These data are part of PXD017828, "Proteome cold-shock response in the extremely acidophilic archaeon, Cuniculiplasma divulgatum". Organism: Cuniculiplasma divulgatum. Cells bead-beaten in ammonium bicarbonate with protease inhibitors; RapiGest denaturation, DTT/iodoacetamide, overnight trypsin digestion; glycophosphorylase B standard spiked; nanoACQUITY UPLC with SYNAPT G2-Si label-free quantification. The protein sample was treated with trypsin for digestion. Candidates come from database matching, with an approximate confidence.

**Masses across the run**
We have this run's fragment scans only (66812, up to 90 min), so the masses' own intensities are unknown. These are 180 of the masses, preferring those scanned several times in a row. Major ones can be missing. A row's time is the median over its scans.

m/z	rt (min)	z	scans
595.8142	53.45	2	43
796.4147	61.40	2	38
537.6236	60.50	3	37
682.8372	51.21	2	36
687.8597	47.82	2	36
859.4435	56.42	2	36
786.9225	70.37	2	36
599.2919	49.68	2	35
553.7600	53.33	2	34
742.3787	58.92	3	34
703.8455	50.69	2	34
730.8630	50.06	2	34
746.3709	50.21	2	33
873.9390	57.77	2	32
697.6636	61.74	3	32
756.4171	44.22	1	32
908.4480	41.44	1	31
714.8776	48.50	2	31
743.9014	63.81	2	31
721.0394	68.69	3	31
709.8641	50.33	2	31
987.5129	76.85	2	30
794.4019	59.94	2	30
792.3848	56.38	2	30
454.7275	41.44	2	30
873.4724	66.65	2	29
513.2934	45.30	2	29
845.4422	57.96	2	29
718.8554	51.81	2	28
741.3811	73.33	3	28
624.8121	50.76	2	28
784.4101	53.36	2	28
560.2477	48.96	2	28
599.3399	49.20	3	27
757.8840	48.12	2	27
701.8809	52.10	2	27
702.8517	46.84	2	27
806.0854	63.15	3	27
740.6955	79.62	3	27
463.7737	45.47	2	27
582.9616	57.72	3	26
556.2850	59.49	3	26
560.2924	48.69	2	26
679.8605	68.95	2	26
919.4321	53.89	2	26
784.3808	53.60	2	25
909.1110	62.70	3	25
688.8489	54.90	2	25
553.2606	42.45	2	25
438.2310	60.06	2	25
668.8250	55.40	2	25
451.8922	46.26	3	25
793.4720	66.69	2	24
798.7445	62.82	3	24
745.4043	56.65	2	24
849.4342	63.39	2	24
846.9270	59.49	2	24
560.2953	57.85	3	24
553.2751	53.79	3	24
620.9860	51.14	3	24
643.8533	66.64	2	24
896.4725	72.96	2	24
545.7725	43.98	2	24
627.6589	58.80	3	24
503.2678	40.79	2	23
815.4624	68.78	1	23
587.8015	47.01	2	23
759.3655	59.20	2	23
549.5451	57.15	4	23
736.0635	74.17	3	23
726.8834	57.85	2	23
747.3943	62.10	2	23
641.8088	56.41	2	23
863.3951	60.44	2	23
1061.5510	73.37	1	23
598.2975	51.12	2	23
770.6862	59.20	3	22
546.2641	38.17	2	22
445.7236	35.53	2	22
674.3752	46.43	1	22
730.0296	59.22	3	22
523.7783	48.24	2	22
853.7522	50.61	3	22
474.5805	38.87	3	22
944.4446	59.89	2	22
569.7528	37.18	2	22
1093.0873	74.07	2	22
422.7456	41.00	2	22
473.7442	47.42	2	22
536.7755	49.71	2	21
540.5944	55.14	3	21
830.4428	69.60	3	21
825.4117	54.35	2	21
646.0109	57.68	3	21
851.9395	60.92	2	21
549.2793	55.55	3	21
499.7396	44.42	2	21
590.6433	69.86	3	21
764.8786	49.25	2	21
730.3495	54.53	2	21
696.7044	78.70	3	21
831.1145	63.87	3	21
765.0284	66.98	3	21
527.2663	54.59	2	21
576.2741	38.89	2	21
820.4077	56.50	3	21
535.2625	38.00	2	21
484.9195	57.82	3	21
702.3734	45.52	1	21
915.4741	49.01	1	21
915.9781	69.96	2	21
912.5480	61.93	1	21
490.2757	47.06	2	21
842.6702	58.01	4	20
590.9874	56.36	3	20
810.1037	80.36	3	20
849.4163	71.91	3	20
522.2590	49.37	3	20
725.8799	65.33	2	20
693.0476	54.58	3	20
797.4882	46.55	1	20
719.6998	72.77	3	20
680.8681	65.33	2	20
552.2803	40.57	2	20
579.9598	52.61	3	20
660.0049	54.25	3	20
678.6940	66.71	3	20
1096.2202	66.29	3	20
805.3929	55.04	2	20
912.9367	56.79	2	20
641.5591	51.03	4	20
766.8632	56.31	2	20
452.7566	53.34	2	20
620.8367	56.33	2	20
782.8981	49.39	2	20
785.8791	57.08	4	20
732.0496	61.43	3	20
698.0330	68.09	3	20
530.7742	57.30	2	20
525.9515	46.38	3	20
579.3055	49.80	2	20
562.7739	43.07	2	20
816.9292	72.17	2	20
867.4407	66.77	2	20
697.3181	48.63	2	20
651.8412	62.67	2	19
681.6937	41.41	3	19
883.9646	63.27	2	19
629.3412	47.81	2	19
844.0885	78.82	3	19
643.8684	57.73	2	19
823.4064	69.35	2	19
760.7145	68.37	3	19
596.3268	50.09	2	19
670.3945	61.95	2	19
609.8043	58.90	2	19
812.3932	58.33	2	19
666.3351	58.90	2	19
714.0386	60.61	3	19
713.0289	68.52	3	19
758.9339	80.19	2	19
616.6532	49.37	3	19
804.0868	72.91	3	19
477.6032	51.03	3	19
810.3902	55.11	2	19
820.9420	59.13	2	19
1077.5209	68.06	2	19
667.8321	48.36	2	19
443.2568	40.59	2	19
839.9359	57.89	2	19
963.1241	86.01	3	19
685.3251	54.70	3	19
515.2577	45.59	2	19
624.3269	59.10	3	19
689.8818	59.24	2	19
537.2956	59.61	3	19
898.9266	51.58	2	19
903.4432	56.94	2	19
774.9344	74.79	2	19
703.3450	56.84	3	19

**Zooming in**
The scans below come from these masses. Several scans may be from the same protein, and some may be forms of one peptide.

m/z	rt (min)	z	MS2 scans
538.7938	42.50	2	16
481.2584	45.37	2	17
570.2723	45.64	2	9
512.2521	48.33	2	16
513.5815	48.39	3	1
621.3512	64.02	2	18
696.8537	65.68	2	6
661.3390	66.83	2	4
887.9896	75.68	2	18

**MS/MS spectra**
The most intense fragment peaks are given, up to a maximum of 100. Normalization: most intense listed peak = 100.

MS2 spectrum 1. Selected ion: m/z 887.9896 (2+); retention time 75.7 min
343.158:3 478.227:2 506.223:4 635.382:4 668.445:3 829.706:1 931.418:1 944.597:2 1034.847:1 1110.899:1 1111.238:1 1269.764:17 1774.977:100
Fragment matches:
- y6, 668.445
- y8 +LY, 944.597
- y11 +PVE, 1269.764
- y11(2+), 635.382
- b3 +IND, 343.158
- b4 +Y, 506.223
- a4, 478.227
- parent, 1774.977
Top candidate: INDYPVELYPVALLR - 90%
From: Small ribosomal subunit protein uS9 (rps9, A0A1N5VQZ2)

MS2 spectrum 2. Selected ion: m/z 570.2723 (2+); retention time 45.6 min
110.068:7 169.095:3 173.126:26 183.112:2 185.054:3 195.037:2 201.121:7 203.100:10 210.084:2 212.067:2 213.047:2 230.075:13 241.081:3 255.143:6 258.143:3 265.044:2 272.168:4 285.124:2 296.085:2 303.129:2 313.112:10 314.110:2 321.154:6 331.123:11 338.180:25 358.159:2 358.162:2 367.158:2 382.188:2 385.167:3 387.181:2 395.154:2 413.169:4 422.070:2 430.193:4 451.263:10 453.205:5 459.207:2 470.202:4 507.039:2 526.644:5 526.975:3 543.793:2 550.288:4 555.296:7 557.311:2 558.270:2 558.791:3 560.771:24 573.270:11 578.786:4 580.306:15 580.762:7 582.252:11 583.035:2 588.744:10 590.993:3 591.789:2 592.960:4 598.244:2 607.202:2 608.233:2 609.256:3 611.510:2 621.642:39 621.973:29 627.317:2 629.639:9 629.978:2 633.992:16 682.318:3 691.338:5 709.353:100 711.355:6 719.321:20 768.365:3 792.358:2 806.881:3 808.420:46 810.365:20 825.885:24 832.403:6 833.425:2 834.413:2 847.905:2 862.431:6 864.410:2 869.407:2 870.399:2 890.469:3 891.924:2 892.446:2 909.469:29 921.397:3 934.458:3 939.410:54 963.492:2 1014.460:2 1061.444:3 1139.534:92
Fragment matches:
- y2 +YR, 338.180
- y3 +I, 451.263
- y4 +E, 580.306
- y5 +E, 709.353
- y6 +V, 808.420
- y7 +T, 909.469
- b2 +DN, 230.075
- b3 +T, 331.123
- b4 +V, 430.193
- y2-NH3, 321.154
- y5-H2O, 691.338
- y7-NH3, 892.446
- b2-H2O, 212.067
- b2-NH3, 213.047
- b3-H2O, 313.112
- b4-NH3, 413.169
- a3, 303.129
- parent-H2O(2+), 560.771
- internal VEE, 358.159
- internal TVEE, 459.207
Top candidate: DNTVEEIYR at M+1 - 99%
From: Small ribosomal subunit protein uS9 (rps9, A0A1N5VQZ2)

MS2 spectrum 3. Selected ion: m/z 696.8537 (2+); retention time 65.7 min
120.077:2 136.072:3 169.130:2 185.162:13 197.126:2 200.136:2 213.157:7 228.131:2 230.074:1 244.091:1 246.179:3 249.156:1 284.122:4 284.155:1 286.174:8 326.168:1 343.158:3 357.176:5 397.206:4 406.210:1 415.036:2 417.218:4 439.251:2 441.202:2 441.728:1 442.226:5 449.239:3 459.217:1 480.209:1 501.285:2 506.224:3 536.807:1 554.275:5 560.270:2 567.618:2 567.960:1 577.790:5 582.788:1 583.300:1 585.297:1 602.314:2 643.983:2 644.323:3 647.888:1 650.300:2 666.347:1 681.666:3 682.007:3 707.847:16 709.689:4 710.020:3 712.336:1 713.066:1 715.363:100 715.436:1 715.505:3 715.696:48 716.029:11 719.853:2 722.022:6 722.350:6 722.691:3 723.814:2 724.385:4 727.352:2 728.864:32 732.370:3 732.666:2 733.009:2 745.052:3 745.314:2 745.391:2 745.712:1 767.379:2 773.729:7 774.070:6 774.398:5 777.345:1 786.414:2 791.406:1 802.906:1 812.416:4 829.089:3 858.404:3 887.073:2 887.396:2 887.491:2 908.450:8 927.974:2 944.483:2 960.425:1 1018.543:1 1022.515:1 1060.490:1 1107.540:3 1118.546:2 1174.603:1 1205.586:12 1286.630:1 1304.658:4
Fragment matches:
- y3 +PVA, 286.174
- y4 +Y, 449.239
- y8, 887.491
- b2 +IN, 228.131
- b3 +D, 343.158
- b4 +Y, 506.224
- b8, 944.483
- b9 +Y, 1107.540
- b11-NH3, 1286.630
- a2, 200.136
Top candidate: INDYPVELYPVA - 30%
From: Small ribosomal subunit protein uS9 (rps9, A0A1N5VQZ2), if the peptide is right

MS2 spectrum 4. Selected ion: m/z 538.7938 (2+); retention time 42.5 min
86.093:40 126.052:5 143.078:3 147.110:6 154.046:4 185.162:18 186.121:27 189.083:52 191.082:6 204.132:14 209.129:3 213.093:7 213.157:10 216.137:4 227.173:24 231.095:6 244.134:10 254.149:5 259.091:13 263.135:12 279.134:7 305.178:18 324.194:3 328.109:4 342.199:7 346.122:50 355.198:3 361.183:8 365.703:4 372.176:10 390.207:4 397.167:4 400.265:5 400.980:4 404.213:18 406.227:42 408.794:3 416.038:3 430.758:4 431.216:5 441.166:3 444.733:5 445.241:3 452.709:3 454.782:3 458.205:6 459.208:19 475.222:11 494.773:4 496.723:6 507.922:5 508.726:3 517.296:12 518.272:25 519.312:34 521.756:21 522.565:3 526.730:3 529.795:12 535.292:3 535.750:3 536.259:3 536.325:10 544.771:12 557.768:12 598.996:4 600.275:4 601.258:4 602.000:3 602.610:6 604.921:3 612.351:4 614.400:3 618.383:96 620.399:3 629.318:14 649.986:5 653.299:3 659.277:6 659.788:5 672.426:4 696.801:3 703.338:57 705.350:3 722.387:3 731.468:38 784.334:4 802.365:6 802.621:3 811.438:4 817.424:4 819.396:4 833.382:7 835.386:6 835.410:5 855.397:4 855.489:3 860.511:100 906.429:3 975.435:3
Fragment matches:
- y2 +GK, 204.132
- y3 +T, 305.178
- y4 +T, 406.227
- y5 +I, 519.312
- y6 +V, 618.383
- y7 +I, 731.468
- y8 +E, 860.511
- y8(2+), 430.758
- b3 +SEE, 346.122
- b4 +I, 459.208
- b3-H2O, 328.109
- a2, 189.083
- a4, 431.216
- parent-H2O(2+), 529.795
- internal EE, 259.091
- internal EIV-H2O, 324.194
- internal EIV, 342.199
- internal EEI, 372.176
Top candidate: SEEIVITTGK - 99%
From: Small ribosomal subunit protein uS9 (rps9, A0A1N5VQZ2)

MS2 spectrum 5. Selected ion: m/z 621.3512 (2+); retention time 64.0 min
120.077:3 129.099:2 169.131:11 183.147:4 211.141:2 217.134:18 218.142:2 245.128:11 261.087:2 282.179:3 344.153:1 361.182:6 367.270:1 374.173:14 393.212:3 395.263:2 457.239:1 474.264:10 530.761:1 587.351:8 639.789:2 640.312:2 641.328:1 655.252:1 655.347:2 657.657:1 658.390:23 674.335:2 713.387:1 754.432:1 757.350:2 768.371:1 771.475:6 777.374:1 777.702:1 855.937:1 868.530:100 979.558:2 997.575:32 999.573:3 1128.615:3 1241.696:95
Fragment matches:
- y3 +GER, 361.182
- y4 +I, 474.264
- y5 +L, 587.351
- y6 +A, 658.390
- y7 +I, 771.475
- y8 +P, 868.530
- y9 +E, 997.575
- y10 +M, 1128.615
- b2 +LM, 245.128
- b3 +E, 374.173
- b6 +PIA, 655.347
- y3-NH3, 344.153
- y4-NH3, 457.239
- y7-NH3, 754.432
- y9-H2O, 979.558
- a2, 217.134
- parent, 1241.696
- internal PIA, 282.179
- internal PIAL, 395.263
Top candidate: LMEPIALIGER - 99%
From: Small ribosomal subunit protein uS9 (rps9, A0A1N5VQZ2)

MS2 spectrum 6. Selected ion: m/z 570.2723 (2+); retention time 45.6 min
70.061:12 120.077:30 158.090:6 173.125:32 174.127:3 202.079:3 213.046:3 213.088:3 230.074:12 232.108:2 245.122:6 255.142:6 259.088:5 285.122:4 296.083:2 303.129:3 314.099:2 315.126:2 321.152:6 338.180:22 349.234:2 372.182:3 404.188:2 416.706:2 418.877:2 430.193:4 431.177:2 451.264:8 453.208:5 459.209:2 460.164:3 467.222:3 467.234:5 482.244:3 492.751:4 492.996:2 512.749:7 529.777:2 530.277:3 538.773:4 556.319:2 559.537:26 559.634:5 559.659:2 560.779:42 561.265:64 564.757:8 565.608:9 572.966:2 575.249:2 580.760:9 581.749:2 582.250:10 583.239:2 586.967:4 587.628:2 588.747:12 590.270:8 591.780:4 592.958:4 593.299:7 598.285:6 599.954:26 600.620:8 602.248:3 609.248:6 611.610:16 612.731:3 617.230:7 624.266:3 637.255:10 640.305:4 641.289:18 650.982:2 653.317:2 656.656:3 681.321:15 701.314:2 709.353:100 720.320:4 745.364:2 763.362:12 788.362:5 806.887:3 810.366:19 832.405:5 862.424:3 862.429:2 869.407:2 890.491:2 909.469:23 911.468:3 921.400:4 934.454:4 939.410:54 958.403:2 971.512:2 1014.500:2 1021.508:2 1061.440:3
Fragment matches:
- y2 +YR, 338.180
- y3 +I, 451.264
- y5 +EE, 709.353
- y7 +TV, 909.469
- b2 +DN, 230.074
- b4 +TV, 430.193
- y1-NH3, 158.090
- y2-NH3, 321.152
- b2-NH3, 213.046
- b3-NH3, 314.099
- a2, 202.079
- a3, 303.129
- parent-NH3(2+), 561.265
- internal TVEE, 459.209
Top candidate: DNTVEEIYR at M+1 - 85%
From: Small ribosomal subunit protein uS9 (rps9, A0A1N5VQZ2)

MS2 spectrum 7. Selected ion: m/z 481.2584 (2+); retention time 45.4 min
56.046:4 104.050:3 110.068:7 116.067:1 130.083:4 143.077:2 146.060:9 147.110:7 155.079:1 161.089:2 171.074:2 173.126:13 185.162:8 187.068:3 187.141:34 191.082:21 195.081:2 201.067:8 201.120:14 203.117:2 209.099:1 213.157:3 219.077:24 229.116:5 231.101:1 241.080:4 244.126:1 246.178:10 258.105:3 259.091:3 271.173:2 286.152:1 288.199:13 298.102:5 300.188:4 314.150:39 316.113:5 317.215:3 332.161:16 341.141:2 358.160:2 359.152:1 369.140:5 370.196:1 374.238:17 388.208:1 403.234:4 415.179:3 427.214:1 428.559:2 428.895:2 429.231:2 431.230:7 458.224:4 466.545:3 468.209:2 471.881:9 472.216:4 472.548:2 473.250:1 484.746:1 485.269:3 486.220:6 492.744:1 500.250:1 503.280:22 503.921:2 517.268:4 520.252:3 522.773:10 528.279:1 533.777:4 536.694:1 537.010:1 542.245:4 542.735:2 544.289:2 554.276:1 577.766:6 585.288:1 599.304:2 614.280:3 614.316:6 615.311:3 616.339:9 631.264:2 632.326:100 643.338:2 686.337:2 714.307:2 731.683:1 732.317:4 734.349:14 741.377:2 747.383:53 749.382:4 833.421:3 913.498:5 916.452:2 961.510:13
Fragment matches:
- y2 +IR, 288.199
- y3 +D, 403.234
- y4 +N, 517.268
- y5 +V, 616.339
- y6 +M, 747.383
- y2-NH3, 271.173
- y4-NH3, 500.250
- y5-NH3, 599.304
- a2, 187.141
- parent, 961.510
Top candidate: TIMVNDIR - 99%
From: Small ribosomal subunit protein uS9 (rps9, A0A1N5VQZ2)

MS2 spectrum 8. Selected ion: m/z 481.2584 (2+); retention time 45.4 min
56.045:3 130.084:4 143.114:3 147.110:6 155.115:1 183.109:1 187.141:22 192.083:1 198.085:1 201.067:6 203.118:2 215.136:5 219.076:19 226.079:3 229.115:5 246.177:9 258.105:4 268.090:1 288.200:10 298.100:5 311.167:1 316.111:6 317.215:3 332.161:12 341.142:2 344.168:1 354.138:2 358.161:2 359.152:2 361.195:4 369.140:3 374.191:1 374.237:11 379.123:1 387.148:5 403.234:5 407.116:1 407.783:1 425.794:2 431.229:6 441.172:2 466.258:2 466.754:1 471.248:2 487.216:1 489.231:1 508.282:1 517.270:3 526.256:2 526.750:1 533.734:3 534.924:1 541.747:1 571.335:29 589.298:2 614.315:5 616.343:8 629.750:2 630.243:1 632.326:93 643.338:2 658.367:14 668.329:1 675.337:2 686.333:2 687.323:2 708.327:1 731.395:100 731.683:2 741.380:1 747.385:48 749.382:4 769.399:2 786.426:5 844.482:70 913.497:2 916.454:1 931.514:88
Same precursor as scan 7 and at about the same time. The peaks in common include that scan's y2, y3, y4, y5 and y6.
Fragment matches:
- y2 +IR, 288.200
- y3 +D, 403.234
- y4 +N, 517.270
- y5 +V, 616.343
- y6 +M, 747.385
- y6(2+), 374.191
- b2 +TI, 215.136
- b7-H2O, 769.399
- a2, 187.141
Top candidate: TIMVNDIR - 95%
From: Small ribosomal subunit protein uS9 (rps9, A0A1N5VQZ2)

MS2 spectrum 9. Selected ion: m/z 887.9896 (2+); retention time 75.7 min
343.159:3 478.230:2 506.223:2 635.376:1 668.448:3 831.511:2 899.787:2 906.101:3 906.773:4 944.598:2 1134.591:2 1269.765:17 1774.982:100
Same precursor as scan 1 and at about the same time. The peaks in common include that scan's b3, b4, y6, y8, y11 and y11(2+).
Fragment matches:
- y6, 668.448
- y7 +Y, 831.511
- y8 +L, 944.598
- y11 +PVE, 1269.765
- y11(2+), 635.376
- b3 +IND, 343.159
- b4 +Y, 506.223
- a4, 478.230
- parent, 1774.982
Top candidate: INDYPVELYPVALLR - 90%
From: Small ribosomal subunit protein uS9 (rps9, A0A1N5VQZ2)

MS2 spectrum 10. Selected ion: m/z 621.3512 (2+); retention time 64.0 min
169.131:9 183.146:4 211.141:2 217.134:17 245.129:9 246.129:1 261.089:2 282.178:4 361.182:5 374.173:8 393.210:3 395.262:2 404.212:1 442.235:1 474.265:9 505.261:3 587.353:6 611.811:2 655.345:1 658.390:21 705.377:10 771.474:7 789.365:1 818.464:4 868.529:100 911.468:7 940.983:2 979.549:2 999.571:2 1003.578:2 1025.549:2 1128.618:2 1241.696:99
Same precursor as scan 5 and at about the same time. Shared peaks include that scan's b6, y3, y4, y5, y6, y7, y8 and y10.
Fragment matches:
- y3 +GER, 361.182
- y4 +I, 474.265
- y5 +L, 587.353
- y6 +A, 658.390
- y7 +I, 771.474
- y8 +P, 868.529
- y10 +ME, 1128.618
- b2 +LM, 245.129
- b3 +E, 374.173
- b6 +PIA, 655.345
- y9-H2O, 979.549
- a2, 217.134
- parent, 1241.696
- internal ME, 261.089
- internal PIAL, 395.262
Top candidate: LMEPIALIGER - 99%
From: Small ribosomal subunit protein uS9 (rps9, A0A1N5VQZ2)

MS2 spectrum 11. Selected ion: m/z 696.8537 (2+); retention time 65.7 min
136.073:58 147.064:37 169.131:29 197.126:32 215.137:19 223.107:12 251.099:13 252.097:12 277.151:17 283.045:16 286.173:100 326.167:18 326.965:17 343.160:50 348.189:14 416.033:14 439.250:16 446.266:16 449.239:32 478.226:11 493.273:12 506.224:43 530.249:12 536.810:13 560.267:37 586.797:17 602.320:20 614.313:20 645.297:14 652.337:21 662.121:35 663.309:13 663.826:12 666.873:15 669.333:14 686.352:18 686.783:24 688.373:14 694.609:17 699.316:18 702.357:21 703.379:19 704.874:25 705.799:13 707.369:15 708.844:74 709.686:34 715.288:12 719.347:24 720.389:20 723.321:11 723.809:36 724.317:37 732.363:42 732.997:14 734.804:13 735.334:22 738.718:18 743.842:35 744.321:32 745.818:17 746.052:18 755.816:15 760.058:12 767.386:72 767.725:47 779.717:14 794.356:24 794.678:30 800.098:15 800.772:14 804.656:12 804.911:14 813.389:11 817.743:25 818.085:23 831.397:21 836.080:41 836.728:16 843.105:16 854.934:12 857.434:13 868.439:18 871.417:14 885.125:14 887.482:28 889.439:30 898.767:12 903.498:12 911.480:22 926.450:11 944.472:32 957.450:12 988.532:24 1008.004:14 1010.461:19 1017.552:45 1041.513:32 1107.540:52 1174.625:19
Against scan 1, the neutral mass is about 382.27 Da lighter. The peaks in common include scan 1's b3 and b4. Shifted by that mass: scan 1's y6 to 286.173 (y3 here), y11 to 887.482 (y8 here).
Fragment matches:
- y3 +PVA, 286.173
- y4 +Y, 449.239
- y8, 887.482
- b3 +IND, 343.160
- b4 +Y, 506.224
- b6 +PV, 702.357
- b7 +E, 831.397
- b8 +L, 944.472
- b9 +Y, 1107.540
- b7-H2O, 813.389
- b8-H2O, 926.450
- a4, 478.226
- imm(Y), 136.073
Top candidate: INDYPVELYPVA - 99%
From: Small ribosomal subunit protein uS9 (rps9, A0A1N5VQZ2)

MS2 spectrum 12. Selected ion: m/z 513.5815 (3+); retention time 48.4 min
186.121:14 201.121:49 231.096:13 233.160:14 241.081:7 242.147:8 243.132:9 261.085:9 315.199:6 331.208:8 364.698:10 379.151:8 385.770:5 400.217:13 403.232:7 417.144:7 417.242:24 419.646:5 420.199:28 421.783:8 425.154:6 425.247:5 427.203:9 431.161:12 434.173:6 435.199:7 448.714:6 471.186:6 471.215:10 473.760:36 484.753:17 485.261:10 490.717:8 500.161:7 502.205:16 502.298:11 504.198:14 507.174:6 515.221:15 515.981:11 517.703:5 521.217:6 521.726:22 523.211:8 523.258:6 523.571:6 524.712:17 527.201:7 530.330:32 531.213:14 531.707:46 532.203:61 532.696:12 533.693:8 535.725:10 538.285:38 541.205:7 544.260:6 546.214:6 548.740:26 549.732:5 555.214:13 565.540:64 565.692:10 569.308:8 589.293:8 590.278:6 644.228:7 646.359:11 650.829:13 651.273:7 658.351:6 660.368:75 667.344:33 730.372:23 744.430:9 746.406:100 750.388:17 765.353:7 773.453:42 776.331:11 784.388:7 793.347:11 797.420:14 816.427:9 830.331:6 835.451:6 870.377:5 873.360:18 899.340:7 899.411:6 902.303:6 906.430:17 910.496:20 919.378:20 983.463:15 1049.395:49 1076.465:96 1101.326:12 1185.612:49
Fragment matches: nothing assigned
Top candidate: not identified

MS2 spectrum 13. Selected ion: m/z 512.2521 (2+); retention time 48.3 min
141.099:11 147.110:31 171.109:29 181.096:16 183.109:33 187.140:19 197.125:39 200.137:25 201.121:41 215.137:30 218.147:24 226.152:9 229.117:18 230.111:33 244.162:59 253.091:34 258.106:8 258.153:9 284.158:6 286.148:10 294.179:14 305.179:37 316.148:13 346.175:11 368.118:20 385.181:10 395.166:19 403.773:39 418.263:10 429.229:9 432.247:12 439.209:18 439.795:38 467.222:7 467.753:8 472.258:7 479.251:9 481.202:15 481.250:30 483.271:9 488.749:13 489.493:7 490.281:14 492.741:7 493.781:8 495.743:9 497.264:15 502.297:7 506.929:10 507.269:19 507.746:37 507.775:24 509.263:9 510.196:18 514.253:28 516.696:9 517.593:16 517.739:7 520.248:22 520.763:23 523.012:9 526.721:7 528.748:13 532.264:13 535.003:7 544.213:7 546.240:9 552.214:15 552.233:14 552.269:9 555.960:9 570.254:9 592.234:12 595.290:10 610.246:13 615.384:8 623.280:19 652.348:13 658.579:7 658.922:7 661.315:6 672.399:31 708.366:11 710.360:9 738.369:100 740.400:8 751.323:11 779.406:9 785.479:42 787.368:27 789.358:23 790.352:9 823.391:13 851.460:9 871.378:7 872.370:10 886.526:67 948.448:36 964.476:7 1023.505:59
Fragment matches:
- y1 +K, 147.110
- y6, 708.366
- y7 +D, 823.391
- b2 +SI, 201.121
- b3 +D, 316.148
- b4 +I, 429.229
- b7 +ETM, 790.352
- y6-NH3(2+), 346.175
- b2-H2O, 183.109
Top candidate: SIDIETMSK - 25%
From: ABC transporter ATPase (CPM_0890, A0A1N5UDV1), if the peptide is right

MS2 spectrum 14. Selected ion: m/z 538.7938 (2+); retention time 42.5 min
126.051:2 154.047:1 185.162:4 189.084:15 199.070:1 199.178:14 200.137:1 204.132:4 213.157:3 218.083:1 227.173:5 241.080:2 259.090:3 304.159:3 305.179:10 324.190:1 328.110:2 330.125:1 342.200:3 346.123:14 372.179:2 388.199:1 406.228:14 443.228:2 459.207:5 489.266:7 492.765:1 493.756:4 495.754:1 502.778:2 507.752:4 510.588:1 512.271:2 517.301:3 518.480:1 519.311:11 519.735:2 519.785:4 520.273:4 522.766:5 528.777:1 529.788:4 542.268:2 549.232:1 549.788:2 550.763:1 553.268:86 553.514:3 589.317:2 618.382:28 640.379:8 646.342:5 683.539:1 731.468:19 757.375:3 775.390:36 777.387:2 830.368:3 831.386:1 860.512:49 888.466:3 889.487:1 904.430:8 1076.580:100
Same precursor as scan 4 and at about the same time. Recurring here: scan 4's b4, y2, y3, y4, y5, y6, y7 and y8.
Fragment matches:
- y2 +GK, 204.132
- y3 +T, 305.179
- y4 +T, 406.228
- y5 +I, 519.311
- y6 +V, 618.382
- y7 +I, 731.468
- y8 +E, 860.512
- b3 +SEE, 346.123
- b4 +I, 459.207
- b2-H2O, 199.070
- b3-H2O, 328.110
- a2, 189.084
- parent-H2O(2+), 529.788
- parent, 1076.580
- internal EIV-H2O, 324.190
- internal EIV, 342.200
Top candidate: SEEIVITTGK - 99%
From: Small ribosomal subunit protein uS9 (rps9, A0A1N5VQZ2)

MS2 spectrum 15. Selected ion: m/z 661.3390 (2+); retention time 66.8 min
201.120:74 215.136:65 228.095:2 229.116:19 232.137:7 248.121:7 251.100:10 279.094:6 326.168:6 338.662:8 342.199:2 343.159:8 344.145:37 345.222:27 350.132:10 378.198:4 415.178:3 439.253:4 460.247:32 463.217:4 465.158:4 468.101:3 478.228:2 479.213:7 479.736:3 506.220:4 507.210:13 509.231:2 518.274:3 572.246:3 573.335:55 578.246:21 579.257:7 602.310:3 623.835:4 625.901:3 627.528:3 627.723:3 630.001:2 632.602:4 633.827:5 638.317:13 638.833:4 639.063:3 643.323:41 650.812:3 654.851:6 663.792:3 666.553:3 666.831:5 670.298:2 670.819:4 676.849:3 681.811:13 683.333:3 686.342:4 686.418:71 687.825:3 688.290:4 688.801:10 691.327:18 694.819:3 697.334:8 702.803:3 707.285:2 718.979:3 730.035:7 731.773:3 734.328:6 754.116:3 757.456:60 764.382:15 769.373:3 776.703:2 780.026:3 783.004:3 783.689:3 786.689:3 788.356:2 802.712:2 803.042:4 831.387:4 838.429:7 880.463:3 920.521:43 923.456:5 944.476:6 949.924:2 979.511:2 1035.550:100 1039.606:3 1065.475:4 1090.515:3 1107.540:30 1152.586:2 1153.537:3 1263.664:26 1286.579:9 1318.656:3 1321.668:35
Fragment matches:
- y2 +PV, 215.136
- y3 +Y, 378.198
- y8, 979.511
- b3 +IND, 343.159
- b4 +Y, 506.220
- b7 +PVE, 831.387
- b8 +L, 944.476
- b9 +Y, 1107.540
- y5-H2O, 602.310
- b9-NH3, 1090.515
- a4, 478.228
- parent, 1321.668
Top candidate: INDYPVELYPV - 45%
From: Small ribosomal subunit protein uS9 (rps9, A0A1N5VQZ2), if the peptide is right

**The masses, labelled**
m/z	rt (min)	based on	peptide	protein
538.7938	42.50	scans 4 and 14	SEEIVITTGK	rps9
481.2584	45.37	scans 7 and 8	TIMVNDIR	rps9
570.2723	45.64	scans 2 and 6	DNTVEEIYR at M+1	rps9
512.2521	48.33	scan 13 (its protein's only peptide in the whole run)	SIDIETMSK (only a guess)	ABC transporter ATPase (A0A1N5UDV1), if the peptide is right (rests on one peptide)
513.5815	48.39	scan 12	not assigned	-
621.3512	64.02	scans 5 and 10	LMEPIALIGER	rps9
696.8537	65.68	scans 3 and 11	INDYPVELYPVA	rps9
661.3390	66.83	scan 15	INDYPVELYPV (only a guess)	rps9, if the peptide is right
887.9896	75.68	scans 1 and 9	INDYPVELYPVALLR	rps9

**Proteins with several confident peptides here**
- Scans 1, 2, 4, 5, 6, 7, 8, 9, 10, 11 and 14: 6 peptides of Small ribosomal subunit protein uS9 (rps9, A0A1N5VQZ2). These scans cover residues 2-11, 30-44, 47-57, 93-101 and 106-113 of its 134 residues. Scans 3 and 15 may belong here too.